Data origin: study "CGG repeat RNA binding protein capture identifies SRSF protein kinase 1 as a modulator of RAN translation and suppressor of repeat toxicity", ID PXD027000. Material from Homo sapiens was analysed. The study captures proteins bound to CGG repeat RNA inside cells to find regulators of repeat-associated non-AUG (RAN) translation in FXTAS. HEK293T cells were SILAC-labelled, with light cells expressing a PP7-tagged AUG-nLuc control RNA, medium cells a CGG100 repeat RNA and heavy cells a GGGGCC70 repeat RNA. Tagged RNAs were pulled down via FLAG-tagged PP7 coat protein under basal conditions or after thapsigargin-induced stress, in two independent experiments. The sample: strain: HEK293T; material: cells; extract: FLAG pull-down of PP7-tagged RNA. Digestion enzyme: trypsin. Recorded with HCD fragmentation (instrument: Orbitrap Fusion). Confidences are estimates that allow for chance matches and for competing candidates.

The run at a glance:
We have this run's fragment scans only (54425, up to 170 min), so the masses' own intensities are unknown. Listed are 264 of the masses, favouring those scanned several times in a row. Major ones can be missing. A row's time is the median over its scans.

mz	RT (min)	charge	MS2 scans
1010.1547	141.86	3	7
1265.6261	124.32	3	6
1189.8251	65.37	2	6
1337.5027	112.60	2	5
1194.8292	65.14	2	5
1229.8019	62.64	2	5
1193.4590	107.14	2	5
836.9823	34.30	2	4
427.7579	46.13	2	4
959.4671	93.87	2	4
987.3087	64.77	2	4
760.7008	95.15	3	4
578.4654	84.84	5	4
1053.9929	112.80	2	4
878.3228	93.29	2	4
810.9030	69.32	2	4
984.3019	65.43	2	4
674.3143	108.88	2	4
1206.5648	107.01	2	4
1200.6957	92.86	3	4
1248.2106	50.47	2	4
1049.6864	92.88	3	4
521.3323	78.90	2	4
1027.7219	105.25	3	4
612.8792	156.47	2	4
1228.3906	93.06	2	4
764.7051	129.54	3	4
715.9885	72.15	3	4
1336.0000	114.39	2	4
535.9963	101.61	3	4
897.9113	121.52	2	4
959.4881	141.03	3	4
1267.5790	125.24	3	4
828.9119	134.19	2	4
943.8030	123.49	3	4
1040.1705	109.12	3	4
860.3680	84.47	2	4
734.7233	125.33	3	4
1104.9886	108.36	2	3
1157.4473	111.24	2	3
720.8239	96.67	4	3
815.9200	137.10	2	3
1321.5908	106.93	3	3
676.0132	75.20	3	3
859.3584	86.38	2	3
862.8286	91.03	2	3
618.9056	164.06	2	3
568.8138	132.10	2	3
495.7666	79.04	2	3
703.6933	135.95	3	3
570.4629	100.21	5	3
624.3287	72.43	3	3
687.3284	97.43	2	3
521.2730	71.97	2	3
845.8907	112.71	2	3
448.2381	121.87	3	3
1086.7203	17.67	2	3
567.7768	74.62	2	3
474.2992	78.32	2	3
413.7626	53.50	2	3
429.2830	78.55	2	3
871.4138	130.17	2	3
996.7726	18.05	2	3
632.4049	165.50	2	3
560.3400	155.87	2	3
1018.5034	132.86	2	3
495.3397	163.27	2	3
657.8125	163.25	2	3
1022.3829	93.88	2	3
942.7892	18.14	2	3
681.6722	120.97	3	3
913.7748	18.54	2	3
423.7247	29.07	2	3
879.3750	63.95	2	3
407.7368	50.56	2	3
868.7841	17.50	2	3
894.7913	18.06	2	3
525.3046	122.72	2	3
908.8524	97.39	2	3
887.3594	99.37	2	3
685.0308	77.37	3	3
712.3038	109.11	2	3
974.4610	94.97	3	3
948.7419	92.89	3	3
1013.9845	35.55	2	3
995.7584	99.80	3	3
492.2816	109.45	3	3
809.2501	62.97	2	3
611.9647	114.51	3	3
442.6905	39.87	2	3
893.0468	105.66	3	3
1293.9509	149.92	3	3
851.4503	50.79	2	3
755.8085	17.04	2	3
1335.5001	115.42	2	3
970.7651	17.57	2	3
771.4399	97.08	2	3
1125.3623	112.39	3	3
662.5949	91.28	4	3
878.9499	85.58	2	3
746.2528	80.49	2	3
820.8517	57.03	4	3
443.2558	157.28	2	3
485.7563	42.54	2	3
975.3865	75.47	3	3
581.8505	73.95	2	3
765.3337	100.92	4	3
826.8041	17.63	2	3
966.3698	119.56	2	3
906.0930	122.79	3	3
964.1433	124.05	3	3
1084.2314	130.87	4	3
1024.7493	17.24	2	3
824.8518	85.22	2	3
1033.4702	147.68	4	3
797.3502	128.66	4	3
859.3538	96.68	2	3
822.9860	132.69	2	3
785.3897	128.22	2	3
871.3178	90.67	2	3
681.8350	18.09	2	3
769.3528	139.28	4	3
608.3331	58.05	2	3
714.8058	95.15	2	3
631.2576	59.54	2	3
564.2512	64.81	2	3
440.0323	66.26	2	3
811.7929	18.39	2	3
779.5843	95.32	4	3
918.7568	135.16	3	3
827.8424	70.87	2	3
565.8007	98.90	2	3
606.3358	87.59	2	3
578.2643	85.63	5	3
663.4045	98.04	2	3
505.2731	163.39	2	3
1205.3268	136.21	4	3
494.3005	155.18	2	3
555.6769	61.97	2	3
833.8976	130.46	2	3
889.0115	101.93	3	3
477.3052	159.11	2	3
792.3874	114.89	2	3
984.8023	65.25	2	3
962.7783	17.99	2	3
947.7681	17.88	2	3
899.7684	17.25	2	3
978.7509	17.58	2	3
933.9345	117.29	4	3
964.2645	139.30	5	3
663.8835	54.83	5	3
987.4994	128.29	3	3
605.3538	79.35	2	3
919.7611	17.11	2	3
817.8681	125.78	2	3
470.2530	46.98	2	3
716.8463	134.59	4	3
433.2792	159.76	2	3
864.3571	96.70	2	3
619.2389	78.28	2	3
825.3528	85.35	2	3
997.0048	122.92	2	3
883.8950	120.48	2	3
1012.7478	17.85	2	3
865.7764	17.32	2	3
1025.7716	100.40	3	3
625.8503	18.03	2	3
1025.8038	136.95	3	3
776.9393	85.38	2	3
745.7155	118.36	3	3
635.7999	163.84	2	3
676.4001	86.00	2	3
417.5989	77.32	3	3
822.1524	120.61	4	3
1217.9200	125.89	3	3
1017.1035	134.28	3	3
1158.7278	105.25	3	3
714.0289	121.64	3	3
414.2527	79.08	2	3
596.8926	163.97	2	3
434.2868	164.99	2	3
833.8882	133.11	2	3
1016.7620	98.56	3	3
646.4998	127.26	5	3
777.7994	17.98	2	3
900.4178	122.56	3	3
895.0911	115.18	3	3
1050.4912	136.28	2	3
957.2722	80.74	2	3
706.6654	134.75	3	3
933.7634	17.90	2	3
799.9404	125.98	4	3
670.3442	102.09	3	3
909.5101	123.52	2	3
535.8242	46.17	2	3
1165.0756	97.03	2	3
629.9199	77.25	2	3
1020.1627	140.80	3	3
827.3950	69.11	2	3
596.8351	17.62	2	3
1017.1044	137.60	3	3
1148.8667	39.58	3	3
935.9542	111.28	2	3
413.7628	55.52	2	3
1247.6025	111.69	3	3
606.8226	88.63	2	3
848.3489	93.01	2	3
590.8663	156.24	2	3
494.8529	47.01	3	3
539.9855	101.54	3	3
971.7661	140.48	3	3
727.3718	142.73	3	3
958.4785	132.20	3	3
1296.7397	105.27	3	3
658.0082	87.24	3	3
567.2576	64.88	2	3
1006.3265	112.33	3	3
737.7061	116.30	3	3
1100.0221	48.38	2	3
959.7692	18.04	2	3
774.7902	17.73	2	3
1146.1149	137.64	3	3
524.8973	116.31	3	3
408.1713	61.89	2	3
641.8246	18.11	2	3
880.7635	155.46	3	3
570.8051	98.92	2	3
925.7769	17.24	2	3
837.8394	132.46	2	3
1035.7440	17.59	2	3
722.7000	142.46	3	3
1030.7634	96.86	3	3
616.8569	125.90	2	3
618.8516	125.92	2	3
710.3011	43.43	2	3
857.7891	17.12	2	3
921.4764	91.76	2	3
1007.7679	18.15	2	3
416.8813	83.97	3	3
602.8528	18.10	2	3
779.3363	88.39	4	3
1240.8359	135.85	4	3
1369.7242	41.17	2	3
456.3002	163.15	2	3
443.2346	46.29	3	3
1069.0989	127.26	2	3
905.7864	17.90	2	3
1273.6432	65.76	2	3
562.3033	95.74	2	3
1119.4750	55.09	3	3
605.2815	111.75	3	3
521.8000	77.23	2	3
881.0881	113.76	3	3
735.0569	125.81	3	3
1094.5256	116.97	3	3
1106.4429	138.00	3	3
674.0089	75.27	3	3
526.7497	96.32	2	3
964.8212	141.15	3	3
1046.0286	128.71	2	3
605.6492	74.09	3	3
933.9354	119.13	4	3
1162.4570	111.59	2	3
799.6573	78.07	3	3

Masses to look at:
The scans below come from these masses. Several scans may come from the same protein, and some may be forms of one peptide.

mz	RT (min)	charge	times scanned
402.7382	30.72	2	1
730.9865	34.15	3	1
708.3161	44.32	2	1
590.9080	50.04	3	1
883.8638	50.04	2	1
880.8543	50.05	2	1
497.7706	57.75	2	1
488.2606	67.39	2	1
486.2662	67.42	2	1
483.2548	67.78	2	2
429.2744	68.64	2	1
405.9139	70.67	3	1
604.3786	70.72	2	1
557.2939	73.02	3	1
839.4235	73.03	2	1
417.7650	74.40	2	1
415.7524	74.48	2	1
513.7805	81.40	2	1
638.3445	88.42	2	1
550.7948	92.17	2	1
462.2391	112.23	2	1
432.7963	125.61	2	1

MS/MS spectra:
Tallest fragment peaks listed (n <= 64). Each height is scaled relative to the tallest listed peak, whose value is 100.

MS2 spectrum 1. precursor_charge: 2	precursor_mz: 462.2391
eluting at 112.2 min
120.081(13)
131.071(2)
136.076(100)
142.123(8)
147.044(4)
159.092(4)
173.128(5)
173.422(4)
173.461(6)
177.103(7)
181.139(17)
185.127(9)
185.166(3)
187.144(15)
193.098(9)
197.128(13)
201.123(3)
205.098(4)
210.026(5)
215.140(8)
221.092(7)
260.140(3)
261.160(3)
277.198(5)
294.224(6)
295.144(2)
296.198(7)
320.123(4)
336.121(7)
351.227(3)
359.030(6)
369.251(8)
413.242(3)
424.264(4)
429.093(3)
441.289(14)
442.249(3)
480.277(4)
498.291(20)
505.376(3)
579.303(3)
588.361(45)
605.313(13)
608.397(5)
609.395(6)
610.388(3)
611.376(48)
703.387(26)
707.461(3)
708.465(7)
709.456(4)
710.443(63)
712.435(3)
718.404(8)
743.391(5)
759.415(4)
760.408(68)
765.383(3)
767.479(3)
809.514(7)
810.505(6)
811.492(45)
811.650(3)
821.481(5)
Candidates, best first:
* YGDFFIR(+6) (prob. 99%)
From: Eukaryotic translation initiation factor 3 subunit L (EIF3L, Q9Y262)
What each peak is: 120.081 [Imm-F], 136.076 [Imm-Y], 181.139 [y1], 193.098 [a2], 221.092 [b2], 261.160 [int. FI], 277.198 [y2-NH3], 294.224 [y2], 295.144 [int. FF], 320.123 [int. GDF], 336.121 [b3], 424.264 [y3-NH3], 441.289 [y3], 588.361 [y4], 703.387 [y5], 760.408 [y6]

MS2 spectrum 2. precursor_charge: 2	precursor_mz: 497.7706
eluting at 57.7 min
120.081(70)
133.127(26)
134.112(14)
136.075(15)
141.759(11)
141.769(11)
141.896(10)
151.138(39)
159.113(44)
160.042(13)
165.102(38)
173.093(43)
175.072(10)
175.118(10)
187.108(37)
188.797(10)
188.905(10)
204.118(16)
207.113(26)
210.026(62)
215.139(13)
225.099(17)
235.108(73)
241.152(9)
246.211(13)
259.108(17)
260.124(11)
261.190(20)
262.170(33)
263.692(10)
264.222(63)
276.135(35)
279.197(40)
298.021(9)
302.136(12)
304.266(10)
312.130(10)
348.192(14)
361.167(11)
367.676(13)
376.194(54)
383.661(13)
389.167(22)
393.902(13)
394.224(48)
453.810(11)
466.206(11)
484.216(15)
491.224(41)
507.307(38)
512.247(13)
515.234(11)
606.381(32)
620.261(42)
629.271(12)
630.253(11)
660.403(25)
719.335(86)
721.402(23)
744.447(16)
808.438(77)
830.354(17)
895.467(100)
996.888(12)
Candidates, best first:
* VSSDVIDQK(+4) (prob. 99%)
From: Eukaryotic translation initiation factor 3 subunit L (EIF3L, Q9Y262)
What each peak is: 133.127 [y1-H2O], 134.112 [y1-NH3], 151.138 [y1], 159.113 [a2], 187.108 [b2], 262.170 [y2-NH3], 279.197 [y2], 302.136 [int. SDV], 389.167 [b4], 394.224 [y3], 507.307 [y4], 606.381 [y5], 721.402 [y6], 808.438 [y7], 895.467 [y8]

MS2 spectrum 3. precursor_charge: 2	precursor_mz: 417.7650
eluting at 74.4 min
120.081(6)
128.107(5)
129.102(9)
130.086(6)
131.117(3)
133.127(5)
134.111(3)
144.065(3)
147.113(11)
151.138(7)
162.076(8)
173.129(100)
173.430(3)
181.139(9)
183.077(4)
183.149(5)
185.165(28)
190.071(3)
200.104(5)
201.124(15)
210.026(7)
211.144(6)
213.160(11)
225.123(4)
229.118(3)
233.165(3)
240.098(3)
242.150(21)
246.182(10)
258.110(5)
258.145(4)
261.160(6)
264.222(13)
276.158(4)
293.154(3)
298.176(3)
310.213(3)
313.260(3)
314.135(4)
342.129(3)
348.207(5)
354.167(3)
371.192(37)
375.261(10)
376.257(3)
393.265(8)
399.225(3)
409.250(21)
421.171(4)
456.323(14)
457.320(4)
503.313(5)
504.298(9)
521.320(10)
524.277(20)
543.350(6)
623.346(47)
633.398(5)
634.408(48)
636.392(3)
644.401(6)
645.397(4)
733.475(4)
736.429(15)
Candidates, best first:
* TVLQEIK(+4) (prob. 99%)
From: PHD finger protein 6 (PHF6, Q8IWS0) (or a close relative)
What each peak is: 133.127 [y1-H2O], 134.111 [y1-NH3], 151.138 [y1], 173.129 [a2], 201.124 [b2], 264.222 [y2], 371.192 [int. LQE], 393.265 [y3], 409.250 [prec-NH3^2+], 503.313 [y4-H2O], 504.298 [y4-NH3], 521.320 [y4], 634.408 [y5], 733.475 [y6]

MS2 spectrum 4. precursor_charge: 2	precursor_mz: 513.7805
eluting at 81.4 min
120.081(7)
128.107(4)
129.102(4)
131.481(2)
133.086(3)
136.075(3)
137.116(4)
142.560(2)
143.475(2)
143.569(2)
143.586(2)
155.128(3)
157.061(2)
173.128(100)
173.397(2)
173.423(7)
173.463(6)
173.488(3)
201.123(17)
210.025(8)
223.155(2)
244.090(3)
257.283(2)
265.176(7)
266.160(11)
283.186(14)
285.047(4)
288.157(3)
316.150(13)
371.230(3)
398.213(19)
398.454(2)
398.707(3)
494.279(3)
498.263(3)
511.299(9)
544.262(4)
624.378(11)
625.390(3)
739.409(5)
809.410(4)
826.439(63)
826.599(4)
Candidates, best first:
* TVSDLIDQK(+8) (prob. 99%)
From: Eukaryotic translation initiation factor 3 subunit L (EIF3L, Q9Y262)
What each peak is: 137.116 [y1-H2O], 155.128 [y1], 173.128 [a2], 201.123 [b2], 265.176 [y2-H2O], 266.160 [y2-NH3], 283.186 [y2], 288.157 [b3], 316.150 [int. SDL], 398.213 [y3], 511.299 [y4], 624.378 [y5], 739.409 [y6], 809.410 [y7-NH3], 826.439 [y7]

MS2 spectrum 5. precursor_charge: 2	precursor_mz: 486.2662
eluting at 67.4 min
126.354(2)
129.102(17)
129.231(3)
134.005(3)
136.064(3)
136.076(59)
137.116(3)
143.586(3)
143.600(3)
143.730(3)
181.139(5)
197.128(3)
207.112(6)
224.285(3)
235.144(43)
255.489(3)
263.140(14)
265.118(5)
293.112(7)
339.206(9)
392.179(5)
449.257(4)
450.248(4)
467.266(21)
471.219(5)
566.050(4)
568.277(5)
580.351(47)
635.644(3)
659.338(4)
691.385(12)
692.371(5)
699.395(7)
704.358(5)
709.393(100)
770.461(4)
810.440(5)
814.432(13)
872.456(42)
Candidates, best first:
* VYELQASR(+6) (prob. 99%)
From: Eukaryotic translation initiation factor 3 subunit L (EIF3L, Q9Y262)
What each peak is: 136.076 [Imm-Y], 181.139 [y1], 235.144 [a2], 263.140 [b2], 265.118 [int. YE-CO], 293.112 [int. YE], 339.206 [y3], 392.179 [b3], 449.257 [y4-H2O], 467.266 [y4], 580.351 [y5], 691.385 [y6-H2O], 692.371 [y6-NH3], 704.358 [b6], 709.393 [y6], 872.456 [y7]

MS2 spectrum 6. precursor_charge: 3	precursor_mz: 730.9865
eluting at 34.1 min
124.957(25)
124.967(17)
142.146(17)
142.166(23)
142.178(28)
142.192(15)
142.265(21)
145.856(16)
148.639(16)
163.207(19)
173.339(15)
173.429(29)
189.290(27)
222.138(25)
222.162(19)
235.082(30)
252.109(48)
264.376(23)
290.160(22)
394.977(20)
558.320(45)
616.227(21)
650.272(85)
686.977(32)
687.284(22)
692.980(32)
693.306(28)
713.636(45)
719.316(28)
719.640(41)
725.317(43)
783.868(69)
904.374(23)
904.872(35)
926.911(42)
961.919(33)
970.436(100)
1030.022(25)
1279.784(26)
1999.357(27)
Candidates, best first:
* NHSGNDER(+6)DEEDEER(+6)ESK(+4) (prob. 60%)
From: PHD finger protein 6 (PHF6, Q8IWS0), if the peptide is right
What each peak is: 235.082 [b2-NH3], 252.109 [b2], 725.317 [prec-NH3^3+], 783.868 [y12^2+], 904.374 [b15-NH3^2+], 904.872 [b15-NH3^2+ isotope], 926.911 [y15^2+], 961.919 [y16-NH3^2+], 970.436 [y16^2+]

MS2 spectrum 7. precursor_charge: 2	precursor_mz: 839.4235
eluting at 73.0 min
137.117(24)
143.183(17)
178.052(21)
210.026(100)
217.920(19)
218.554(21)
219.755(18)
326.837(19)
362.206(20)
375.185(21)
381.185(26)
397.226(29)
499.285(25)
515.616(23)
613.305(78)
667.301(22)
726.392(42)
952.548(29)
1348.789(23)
Candidates, best first:
* DK(+8)EC(cam)GQLLISENQK(+8) (prob. 80%)
From: PHD finger protein 6 (PHF6, Q8IWS0), if the peptide is right
What each peak is: 137.117 [y1-H2O], 381.185 [b3], 397.226 [y3], 613.305 [y5], 726.392 [y6], 952.548 [y8]

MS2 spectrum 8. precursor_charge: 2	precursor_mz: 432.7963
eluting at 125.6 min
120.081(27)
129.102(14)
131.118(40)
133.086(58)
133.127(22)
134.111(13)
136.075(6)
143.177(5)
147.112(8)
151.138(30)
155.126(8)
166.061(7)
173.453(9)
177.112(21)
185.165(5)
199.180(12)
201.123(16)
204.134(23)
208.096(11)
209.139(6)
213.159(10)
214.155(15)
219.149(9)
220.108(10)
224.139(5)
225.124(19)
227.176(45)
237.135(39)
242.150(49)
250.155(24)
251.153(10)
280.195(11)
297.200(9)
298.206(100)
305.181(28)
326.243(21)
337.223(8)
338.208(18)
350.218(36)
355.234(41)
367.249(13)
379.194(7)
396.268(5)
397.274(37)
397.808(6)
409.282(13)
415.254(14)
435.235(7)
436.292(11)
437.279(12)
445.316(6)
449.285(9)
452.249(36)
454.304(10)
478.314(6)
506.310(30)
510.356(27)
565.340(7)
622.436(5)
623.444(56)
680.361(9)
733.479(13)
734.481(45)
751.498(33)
Candidates, best first:
* IQLLVFK(+4) (prob. 99%)
From: Eukaryotic translation initiation factor 3 subunit L (EIF3L, Q9Y262)
What each peak is: 120.081 [Imm-F], 133.127 [y1-H2O], 134.111 [y1-NH3], 151.138 [y1], 185.165 [int. LV-CO], 199.180 [int. LL-CO], 213.159 [int. LV], 214.155 [a2], 224.139 [b2-H2O], 225.124 [b2-NH3], 227.176 [int. LL], 242.150 [b2], 280.195 [y2-H2O], 298.206 [y2], 326.243 [int. LLV], 337.223 [b3-H2O], 338.208 [b3-NH3], 355.234 [b3], 397.274 [y3], 454.304 [int. QLLV], 510.356 [y4], 623.444 [y5], 734.481 [y6-NH3], 751.498 [y6]

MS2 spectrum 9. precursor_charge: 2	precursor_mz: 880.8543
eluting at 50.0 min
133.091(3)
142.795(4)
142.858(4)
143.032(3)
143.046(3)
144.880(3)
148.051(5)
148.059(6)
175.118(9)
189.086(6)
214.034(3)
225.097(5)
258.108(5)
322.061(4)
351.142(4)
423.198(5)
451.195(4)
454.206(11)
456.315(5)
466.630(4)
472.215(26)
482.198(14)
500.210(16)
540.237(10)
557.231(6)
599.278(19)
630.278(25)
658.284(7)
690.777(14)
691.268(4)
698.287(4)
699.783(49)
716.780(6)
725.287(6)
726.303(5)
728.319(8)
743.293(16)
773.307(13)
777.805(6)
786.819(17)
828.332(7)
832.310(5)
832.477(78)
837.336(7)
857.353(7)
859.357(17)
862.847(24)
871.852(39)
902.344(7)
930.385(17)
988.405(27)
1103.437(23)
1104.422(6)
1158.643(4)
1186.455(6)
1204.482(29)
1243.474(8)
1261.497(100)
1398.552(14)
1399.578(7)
Candidates, best first:
* STSSHGTDEMESSSYR (prob. 99%)
From: PHD finger protein 6 (PHF6, Q8IWS0)
What each peak is: 175.118 [y1], 189.086 [b2], 225.097 [int. SH], 258.108 [b3-H2O], 472.215 [a5], 482.198 [b5-H2O], 500.210 [b5], 557.231 [b6], 599.278 [y5], 658.284 [b7], 690.777 [y12-H2O^2+], 691.268 [y12-NH3^2+], 699.783 [y12^2+], 728.319 [y6], 743.293 [y13^2+], 773.307 [b8], 777.805 [y14-H2O^2+], 786.819 [y14^2+], 828.332 [y15-H2O^2+], 837.336 [y15^2+], 859.357 [y7], 871.852 [prec-H2O^2+], 902.344 [b9], 988.405 [y8], 1103.437 [y9], 1186.455 [y10-H2O], 1204.482 [y10], 1243.474 [y11-H2O], 1261.497 [y11], 1398.552 [y12]

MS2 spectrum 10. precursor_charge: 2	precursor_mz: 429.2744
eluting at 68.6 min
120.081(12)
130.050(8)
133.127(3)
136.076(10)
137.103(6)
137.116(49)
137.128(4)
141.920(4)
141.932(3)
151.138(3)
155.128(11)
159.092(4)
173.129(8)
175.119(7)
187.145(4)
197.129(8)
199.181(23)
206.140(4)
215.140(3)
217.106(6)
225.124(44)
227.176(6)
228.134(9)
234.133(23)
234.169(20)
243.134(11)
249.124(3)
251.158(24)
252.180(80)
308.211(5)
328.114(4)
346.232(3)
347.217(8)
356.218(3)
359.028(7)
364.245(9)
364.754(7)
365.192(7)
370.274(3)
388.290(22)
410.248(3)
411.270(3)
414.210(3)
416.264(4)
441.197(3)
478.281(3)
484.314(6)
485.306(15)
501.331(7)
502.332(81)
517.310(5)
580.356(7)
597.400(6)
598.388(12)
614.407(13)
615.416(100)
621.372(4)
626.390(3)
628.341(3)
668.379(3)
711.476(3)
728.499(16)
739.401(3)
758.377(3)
Candidates, best first:
* EIK(+8)R(+10)GTK(+8) (prob. 55%)
* ELLNLKK (prob. 10%)
More than one peptide fits the precursor and some of the fragments.
From: PHD finger protein 6 (PHF6, Q8IWS0), if the peptide is right
What each peak is (top candidate): 137.116 [y1-H2O], 155.128 [y1], 215.140 [a2], 225.124 [b2-H2O], 243.134 [b2], 308.211 [y5^2+], 364.754 [y6^2+], 597.400 [y5-H2O], 598.388 [y5-NH3], 615.416 [y5], 711.476 [y6-NH3], 728.499 [y6]

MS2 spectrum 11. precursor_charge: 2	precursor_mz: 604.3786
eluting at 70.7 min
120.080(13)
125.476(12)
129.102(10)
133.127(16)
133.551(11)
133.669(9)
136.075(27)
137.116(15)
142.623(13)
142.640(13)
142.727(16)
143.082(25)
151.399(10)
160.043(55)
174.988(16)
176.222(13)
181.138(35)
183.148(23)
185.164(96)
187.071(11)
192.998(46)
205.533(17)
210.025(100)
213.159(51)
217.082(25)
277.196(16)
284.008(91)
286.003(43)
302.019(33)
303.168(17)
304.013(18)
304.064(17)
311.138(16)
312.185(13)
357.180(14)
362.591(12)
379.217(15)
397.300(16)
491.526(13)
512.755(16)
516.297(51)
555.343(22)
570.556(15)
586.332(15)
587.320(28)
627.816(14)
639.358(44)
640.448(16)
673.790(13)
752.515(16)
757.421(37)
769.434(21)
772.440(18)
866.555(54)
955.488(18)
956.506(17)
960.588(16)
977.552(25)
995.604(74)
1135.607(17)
Candidates, best first:
* VLENIELNK(+4)K(+4) (prob. 45%)
From: Eukaryotic translation initiation factor 3 subunit L (EIF3L, Q9Y262), if the peptide is right
What each peak is: 133.127 [y1-H2O], 185.164 [a2], 213.159 [b2], 397.300 [y3], 752.515 [y6], 866.555 [y7], 995.604 [y8]

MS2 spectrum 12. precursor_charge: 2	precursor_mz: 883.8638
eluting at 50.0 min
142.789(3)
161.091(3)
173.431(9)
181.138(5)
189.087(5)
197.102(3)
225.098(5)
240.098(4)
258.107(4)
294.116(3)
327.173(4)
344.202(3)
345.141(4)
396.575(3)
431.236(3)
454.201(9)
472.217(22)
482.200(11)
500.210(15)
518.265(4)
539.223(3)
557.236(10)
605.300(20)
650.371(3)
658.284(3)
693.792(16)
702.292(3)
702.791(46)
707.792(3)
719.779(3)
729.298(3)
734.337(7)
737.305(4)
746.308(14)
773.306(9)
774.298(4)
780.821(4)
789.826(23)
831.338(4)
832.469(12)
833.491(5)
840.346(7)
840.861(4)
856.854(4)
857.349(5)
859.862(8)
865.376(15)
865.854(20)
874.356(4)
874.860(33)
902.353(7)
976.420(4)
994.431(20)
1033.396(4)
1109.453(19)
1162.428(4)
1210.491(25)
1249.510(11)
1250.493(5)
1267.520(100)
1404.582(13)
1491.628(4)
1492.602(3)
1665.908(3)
Against scan 9, this peptide measures about 6.02 Da heavier. Recurring here: scan 9's b2, b5, b6, b7, b8 and b9. Moved by the same mass: scan 9's y1 to 181.138, y5 to 605.300, y6 to 734.337, y7 to 865.376, y8 to 994.431.
Candidates, best first:
* STSSHGTDEMESSSYR(+6) (prob. 99%)
From: PHD finger protein 6 (PHF6, Q8IWS0)
What each peak is: 161.091 [a2], 181.138 [y1], 189.087 [b2], 197.102 [int. SH-CO], 225.098 [int. SH], 258.107 [b3-H2O], 327.173 [y2-NH3], 344.202 [y2], 345.141 [b4-H2O], 431.236 [y3], 472.217 [a5], 482.200 [b5-H2O], 500.210 [b5], 518.265 [y4], 539.223 [b6-H2O], 557.236 [b6], 605.300 [y5], 658.284 [b7], 693.792 [y12-H2O^2+], 702.791 [y12^2+], 734.337 [y6], 737.305 [y13-H2O^2+], 746.308 [y13^2+], 773.306 [b8], 780.821 [y14-H2O^2+], 789.826 [y14^2+], 831.338 [y15-H2O^2+], 840.346 [y15^2+], 865.376 [y7], 874.356 [a9], 874.860 [prec-H2O^2+], 902.353 [b9], 976.420 [y8-H2O], 994.431 [y8], 1033.396 [b10], 1109.453 [y9], 1162.428 [b11], 1210.491 [y10], 1249.510 [y11-H2O], 1250.493 [y11-NH3], 1267.520 [y11], 1404.582 [y12], 1491.628 [y13]

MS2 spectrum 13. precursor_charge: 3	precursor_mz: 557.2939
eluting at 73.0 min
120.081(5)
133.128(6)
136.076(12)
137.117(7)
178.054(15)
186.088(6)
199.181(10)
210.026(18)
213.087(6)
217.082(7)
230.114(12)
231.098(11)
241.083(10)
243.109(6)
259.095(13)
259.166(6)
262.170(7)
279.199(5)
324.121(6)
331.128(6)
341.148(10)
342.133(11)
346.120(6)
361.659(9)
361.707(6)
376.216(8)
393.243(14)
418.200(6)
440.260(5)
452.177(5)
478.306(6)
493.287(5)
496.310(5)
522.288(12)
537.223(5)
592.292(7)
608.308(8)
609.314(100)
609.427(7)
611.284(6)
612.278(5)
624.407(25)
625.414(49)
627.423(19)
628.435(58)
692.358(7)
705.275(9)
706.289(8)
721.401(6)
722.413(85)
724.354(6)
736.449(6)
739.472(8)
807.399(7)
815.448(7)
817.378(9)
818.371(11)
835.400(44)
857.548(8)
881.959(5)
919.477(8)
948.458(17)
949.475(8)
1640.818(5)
Candidates, best first:
* DK(+4)EC(cam)GQLLISENQK(+4) (prob. 99%)
From: PHD finger protein 6 (PHF6, Q8IWS0)
What each peak is: 133.128 [y1-H2O], 262.170 [y2-NH3], 279.199 [y2], 331.128 [int. SEN], 346.120 [int. C(cam)GQ], 361.659 [b6^2+], 361.707 [y6^2+], 376.216 [y3-NH3], 393.243 [y3], 418.200 [b7^2+], 522.288 [y4], 537.223 [b4], 592.292 [y5-NH3], 609.314 [y5], 705.275 [b6-NH3], 722.413 [y6], 807.399 [a7], 817.378 [b7-H2O], 818.371 [b7-NH3], 835.400 [b7], 948.458 [b8]

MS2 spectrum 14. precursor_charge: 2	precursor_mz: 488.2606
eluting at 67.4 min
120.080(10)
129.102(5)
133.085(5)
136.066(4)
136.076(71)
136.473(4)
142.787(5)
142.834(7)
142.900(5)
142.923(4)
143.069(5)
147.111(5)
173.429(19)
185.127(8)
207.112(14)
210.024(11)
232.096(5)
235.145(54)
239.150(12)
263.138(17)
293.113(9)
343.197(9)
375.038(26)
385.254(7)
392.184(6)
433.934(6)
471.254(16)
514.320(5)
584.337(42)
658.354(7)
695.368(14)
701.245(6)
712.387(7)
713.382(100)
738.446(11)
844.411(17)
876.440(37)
Relative to scan 5, this peptide measures about 3.99 Da heavier. Recurring here: that scan's b2 and b3. Moved by the same mass: that scan's y1 to 185.127, y3 to 343.197, y4 to 471.254, y5 to 584.337, y6 to 713.382.
Candidates, best first:
* VYELQASR(+10) (prob. 99%)
From: Eukaryotic translation initiation factor 3 subunit L (EIF3L, Q9Y262)
What each peak is: 136.076 [Imm-Y], 185.127 [y1], 235.145 [a2], 263.138 [b2], 293.113 [int. YE], 343.197 [y3], 392.184 [b3], 471.254 [y4], 584.337 [y5], 695.368 [y6-H2O], 713.382 [y6], 876.440 [y7]

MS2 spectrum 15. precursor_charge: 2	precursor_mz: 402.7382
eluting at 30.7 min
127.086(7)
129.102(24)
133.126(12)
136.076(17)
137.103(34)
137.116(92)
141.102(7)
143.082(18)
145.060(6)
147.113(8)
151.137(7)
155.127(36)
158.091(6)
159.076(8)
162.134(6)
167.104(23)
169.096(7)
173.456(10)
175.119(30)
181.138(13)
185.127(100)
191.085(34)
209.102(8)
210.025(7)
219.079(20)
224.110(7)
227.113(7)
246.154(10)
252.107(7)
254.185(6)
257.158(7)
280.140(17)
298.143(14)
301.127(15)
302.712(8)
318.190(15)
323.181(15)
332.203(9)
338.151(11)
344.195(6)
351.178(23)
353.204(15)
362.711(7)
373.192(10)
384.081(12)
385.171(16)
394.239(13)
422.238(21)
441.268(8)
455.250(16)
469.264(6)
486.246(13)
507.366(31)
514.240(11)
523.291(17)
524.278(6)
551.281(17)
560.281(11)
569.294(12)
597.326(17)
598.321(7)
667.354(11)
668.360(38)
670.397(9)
Candidates, best first:
* K(+8)AAAHYK(+8) (prob. 99%)
From: PHD finger protein 6 (PHF6, Q8IWS0)
What each peak is: 136.076 [Imm-Y], 137.116 [y1-H2O], 155.127 [y1], 167.104 [b4-NH3^2+], 318.190 [y2], 455.250 [y3], 597.326 [y5], 668.360 [y6]

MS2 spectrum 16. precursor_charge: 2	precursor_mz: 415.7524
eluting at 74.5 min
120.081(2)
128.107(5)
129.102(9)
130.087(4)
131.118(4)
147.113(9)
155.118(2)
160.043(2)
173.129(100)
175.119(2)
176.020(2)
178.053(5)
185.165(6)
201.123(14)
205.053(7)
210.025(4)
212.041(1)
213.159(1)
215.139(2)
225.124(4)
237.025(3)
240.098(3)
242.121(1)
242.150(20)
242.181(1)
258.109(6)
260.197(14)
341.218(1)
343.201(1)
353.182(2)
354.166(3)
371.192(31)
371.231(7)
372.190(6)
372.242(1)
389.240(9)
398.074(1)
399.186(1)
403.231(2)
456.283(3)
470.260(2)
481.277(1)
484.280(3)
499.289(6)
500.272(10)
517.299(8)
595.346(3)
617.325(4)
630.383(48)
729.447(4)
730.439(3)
Against scan 3, the neutral mass is about 4.03 Da lighter. Shared peaks include that scan's b2. Moved by the same mass: scan 3's y1 to 147.113, y2 to 260.197, y3 to 389.240, y4 to 517.299, y5 to 630.383.
Candidates, best first:
* TVLQEIK (prob. 99%)
From: PHD finger protein 6 (PHF6, Q8IWS0) (or a close relative)
What each peak is: 129.102 [y1-H2O], 130.087 [y1-NH3], 147.113 [y1], 173.129 [a2], 185.165 [int. VL-CO], 201.123 [b2], 213.159 [int. VL], 240.098 [int. QE-H2O], 242.150 [int. LQ], 258.109 [int. QE], 260.197 [y2], 341.218 [int. VLQ], 353.182 [int. LQE-H2O], 371.192 [int. LQE], 371.231 [y3-H2O], 389.240 [y3], 470.260 [int. VLQE], 484.280 [int. LQEI], 499.289 [y4-H2O], 500.272 [y4-NH3], 517.299 [y4], 630.383 [y5], 729.447 [y6]

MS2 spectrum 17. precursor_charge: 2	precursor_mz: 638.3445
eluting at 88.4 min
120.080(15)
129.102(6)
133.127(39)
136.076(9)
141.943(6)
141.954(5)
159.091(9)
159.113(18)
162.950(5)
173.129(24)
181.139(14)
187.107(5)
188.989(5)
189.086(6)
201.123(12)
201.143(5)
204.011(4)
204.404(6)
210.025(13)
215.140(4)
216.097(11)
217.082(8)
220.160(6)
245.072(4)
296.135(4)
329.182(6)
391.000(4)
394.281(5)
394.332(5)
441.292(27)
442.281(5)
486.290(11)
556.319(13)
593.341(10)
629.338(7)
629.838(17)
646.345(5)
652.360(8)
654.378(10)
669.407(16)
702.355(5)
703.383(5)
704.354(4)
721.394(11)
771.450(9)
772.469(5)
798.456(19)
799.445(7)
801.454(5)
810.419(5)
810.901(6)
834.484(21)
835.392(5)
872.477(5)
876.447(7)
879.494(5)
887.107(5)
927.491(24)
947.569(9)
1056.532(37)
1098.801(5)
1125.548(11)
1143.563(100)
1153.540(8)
Candidates, best first:
* K(+4)SEEEIDFLR(+6) (prob. 99%)
From: Eukaryotic translation initiation factor 3 subunit L (EIF3L, Q9Y262)
What each peak is: 120.080 [Imm-F], 181.139 [y1], 189.086 [int. SE-CO], 217.082 [int. SE], 220.160 [b2], 441.292 [y3], 556.319 [y4], 629.338 [prec-H2O^2+], 629.838 [prec-NH3^2+], 669.407 [y5], 702.355 [b6-H2O], 835.392 [b7], 927.491 [y7], 1056.532 [y8], 1125.548 [y9-H2O], 1143.563 [y9]

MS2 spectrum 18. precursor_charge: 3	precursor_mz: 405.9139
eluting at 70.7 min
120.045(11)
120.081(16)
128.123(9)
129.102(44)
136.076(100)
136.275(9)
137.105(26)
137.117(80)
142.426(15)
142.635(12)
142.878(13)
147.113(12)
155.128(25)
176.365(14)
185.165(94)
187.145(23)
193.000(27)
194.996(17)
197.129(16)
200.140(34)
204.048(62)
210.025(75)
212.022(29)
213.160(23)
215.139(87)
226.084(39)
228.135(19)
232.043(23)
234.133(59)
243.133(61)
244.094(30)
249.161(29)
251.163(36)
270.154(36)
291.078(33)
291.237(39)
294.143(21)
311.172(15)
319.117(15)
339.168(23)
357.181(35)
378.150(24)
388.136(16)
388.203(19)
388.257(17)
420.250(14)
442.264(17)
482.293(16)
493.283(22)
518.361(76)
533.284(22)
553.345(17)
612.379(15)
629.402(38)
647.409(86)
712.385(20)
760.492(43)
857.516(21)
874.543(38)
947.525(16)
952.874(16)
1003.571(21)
Candidates, best first:
* VLENIELNK(+8)K(+8) (prob. 99%)
From: Eukaryotic translation initiation factor 3 subunit L (EIF3L, Q9Y262)
What each peak is: 137.117 [y1-H2O], 155.128 [y1], 185.165 [a2], 213.160 [b2], 291.237 [y2], 339.168 [int. LEN-H2O], 357.181 [int. LEN], 388.257 [y3-NH3], 493.283 [y8-H2O^2+], 518.361 [y4], 629.402 [y5-H2O], 647.409 [y5], 760.492 [y6], 857.516 [y7-NH3], 874.543 [y7], 1003.571 [y8]

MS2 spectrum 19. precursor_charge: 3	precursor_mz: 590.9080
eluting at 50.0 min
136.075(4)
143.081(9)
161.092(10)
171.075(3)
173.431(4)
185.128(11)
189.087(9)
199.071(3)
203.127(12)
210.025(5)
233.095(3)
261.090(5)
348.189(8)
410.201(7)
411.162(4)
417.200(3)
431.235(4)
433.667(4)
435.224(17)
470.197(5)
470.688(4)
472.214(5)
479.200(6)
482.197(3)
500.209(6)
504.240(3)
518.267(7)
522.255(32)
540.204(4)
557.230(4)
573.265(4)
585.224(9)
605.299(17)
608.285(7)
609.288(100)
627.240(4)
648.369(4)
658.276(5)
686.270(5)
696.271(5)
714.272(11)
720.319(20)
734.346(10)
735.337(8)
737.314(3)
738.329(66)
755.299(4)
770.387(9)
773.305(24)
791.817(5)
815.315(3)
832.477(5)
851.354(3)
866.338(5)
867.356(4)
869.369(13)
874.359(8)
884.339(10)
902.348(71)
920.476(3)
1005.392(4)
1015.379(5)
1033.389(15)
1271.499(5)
Relative to scan 9, the neutral mass is about 10.01 Da heavier. Shared peaks include scan 9's b2, b5, b6, b7, b8 and b9. Shifted by that mass: that scan's y1 to 185.128, y5 to 609.288, y6 to 738.329, y7 to 869.369, y11 to 1271.499.
Candidates, best first:
* STSSHGTDEMESSSYR(+10) (prob. 99%)
From: PHD finger protein 6 (PHF6, Q8IWS0)
What each peak is: 136.075 [Imm-Y], 161.092 [a2], 171.075 [b2-H2O], 185.128 [y1], 189.087 [b2], 233.095 [int. EM-CO], 261.090 [int. EM], 348.189 [y2], 411.162 [int. HGTD], 435.224 [y3], 472.214 [a5], 482.197 [b5-H2O], 500.209 [b5], 504.240 [y4-H2O], 522.255 [y4], 557.230 [b6], 609.288 [y5], 658.276 [b7], 696.271 [y12-NH3^2+], 720.319 [y6-H2O], 738.329 [y6], 755.299 [b8-H2O], 773.305 [b8], 791.817 [y14^2+], 851.354 [y7-H2O], 869.369 [y7], 874.359 [a9], 884.339 [b9-H2O], 902.348 [b9], 1005.392 [a10], 1015.379 [b10-H2O], 1033.389 [b10], 1271.499 [y11]

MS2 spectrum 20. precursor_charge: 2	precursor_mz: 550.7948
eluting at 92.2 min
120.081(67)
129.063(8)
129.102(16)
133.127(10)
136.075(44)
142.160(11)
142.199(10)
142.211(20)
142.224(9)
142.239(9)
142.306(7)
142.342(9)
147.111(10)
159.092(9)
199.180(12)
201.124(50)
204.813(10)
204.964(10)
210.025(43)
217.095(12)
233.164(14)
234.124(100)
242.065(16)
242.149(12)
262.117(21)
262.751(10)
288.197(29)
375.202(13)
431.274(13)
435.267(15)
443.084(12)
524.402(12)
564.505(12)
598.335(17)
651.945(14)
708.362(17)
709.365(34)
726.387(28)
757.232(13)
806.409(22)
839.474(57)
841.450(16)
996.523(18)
Candidates, best first:
* NFIQYFHK(+4) (prob. 99%)
From: Eukaryotic translation initiation factor 3 subunit L (EIF3L, Q9Y262)
What each peak is: 120.081 [Imm-F], 133.127 [y1-H2O], 136.075 [Imm-Y], 234.124 [a2], 242.149 [int. IQ], 262.117 [b2], 288.197 [y2], 375.202 [b3], 435.267 [y3], 598.335 [y4], 709.365 [y5-NH3], 726.387 [y5], 839.474 [y6]

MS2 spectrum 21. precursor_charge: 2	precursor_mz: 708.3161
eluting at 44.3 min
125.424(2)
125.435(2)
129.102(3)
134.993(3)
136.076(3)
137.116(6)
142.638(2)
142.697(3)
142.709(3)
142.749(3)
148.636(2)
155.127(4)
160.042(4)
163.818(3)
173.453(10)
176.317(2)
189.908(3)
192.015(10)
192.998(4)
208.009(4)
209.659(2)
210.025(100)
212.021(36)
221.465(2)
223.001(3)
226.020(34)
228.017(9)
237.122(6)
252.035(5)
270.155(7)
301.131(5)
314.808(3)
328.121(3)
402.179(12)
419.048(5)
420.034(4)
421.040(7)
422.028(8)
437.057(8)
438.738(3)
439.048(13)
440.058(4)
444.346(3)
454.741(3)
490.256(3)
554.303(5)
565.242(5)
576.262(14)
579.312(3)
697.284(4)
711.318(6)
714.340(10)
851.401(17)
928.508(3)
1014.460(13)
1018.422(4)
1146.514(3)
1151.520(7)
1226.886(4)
Candidates, best first:
* TYHYHC(cam)GVQDK(+8) (prob. 99%)
From: PHD finger protein 6 (PHF6, Q8IWS0)
What each peak is: 136.076 [Imm-Y], 137.116 [y1-H2O], 155.127 [y1], 237.122 [a2], 270.155 [y2], 402.179 [b3], 554.303 [y5], 565.242 [b4], 576.262 [y9^2+], 714.340 [y6], 851.401 [y7], 1014.460 [y8], 1018.422 [b8], 1151.520 [y9]

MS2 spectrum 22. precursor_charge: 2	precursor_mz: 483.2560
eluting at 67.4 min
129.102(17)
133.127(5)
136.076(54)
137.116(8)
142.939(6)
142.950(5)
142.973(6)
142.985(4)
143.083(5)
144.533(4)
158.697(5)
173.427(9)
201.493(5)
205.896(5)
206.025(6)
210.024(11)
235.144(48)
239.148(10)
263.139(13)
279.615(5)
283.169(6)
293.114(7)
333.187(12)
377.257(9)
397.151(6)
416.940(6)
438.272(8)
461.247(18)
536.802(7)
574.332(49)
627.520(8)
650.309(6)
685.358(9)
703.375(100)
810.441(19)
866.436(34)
Compared with scan 5, the neutral mass is about 6.02 Da lighter. Shared peaks include scan 5's b2. Moved by the same mass: that scan's y3 to 333.187, y4 to 461.247, y5 to 574.332, y6 to 703.375, y7 to 866.436.
Candidates, best first:
* VYELQASR (prob. 99%)
From: Eukaryotic translation initiation factor 3 subunit L (EIF3L, Q9Y262)
What each peak is: 136.076 [Imm-Y], 235.144 [a2], 263.139 [b2], 293.114 [int. YE], 333.187 [y3], 461.247 [y4], 574.332 [y5], 685.358 [y6-H2O], 703.375 [y6], 866.436 [y7]

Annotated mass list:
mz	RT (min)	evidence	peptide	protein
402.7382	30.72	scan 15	K(+8)AAAHYK(+8)	PHF6
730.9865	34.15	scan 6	NHSGNDER(+6)DEEDEER(+6)ESK(+4) (uncertain)	PHF6, if the peptide is right
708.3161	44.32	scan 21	TYHYHC(cam)GVQDK(+8)	PHF6
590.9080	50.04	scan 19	STSSHGTDEMESSSYR(+10)	PHF6
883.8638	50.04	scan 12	STSSHGTDEMESSSYR(+6)	PHF6
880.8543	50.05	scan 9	STSSHGTDEMESSSYR	PHF6
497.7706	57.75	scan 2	VSSDVIDQK(+4)	EIF3L
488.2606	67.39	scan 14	VYELQASR(+10)	EIF3L
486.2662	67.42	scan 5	VYELQASR(+6)	EIF3L
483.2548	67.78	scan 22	VYELQASR	EIF3L
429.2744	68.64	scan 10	EIK(+8)R(+10)GTK(+8) (uncertain)	PHF6, if the peptide is right
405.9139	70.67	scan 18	VLENIELNK(+8)K(+8)	EIF3L
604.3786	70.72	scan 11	VLENIELNK(+4)K(+4) (only a guess)	EIF3L, if the peptide is right
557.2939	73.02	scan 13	DK(+4)EC(cam)GQLLISENQK(+4)	PHF6
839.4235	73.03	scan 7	DK(+8)EC(cam)GQLLISENQK(+8) (uncertain)	PHF6, if the peptide is right
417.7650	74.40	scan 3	TVLQEIK(+4)	PHF6 (or a close relative)
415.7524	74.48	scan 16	TVLQEIK	PHF6 (or a close relative)
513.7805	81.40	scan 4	TVSDLIDQK(+8)	EIF3L
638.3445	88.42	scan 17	K(+4)SEEEIDFLR(+6)	EIF3L
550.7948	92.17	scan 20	NFIQYFHK(+4)	EIF3L
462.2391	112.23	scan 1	YGDFFIR(+6)	EIF3L
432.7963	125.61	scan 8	IQLLVFK(+4)	EIF3L

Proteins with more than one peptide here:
- Scans 1, 2, 4, 5, 8, 14, 17, 18, 20 and 22: 8 peptides of Eukaryotic translation initiation factor 3 subunit L (EIF3L, Q9Y262). These scans cover residues 54-87, 207-216, 293-302, 488-494 and 539-545 of its 564 residues. Scan 11 may belong here too.
- Scans 3, 9, 12, 13, 15, 16, 19 and 21: 5 peptides of PHD finger protein 6 (PHF6, Q8IWS0). These scans cover residues 25-38, 181-196, 235-241, 267-273 and 300-310 of its 365 residues. 1 of the peptides could also come from a close relative. Scans 6, 7 and 10 may belong here too.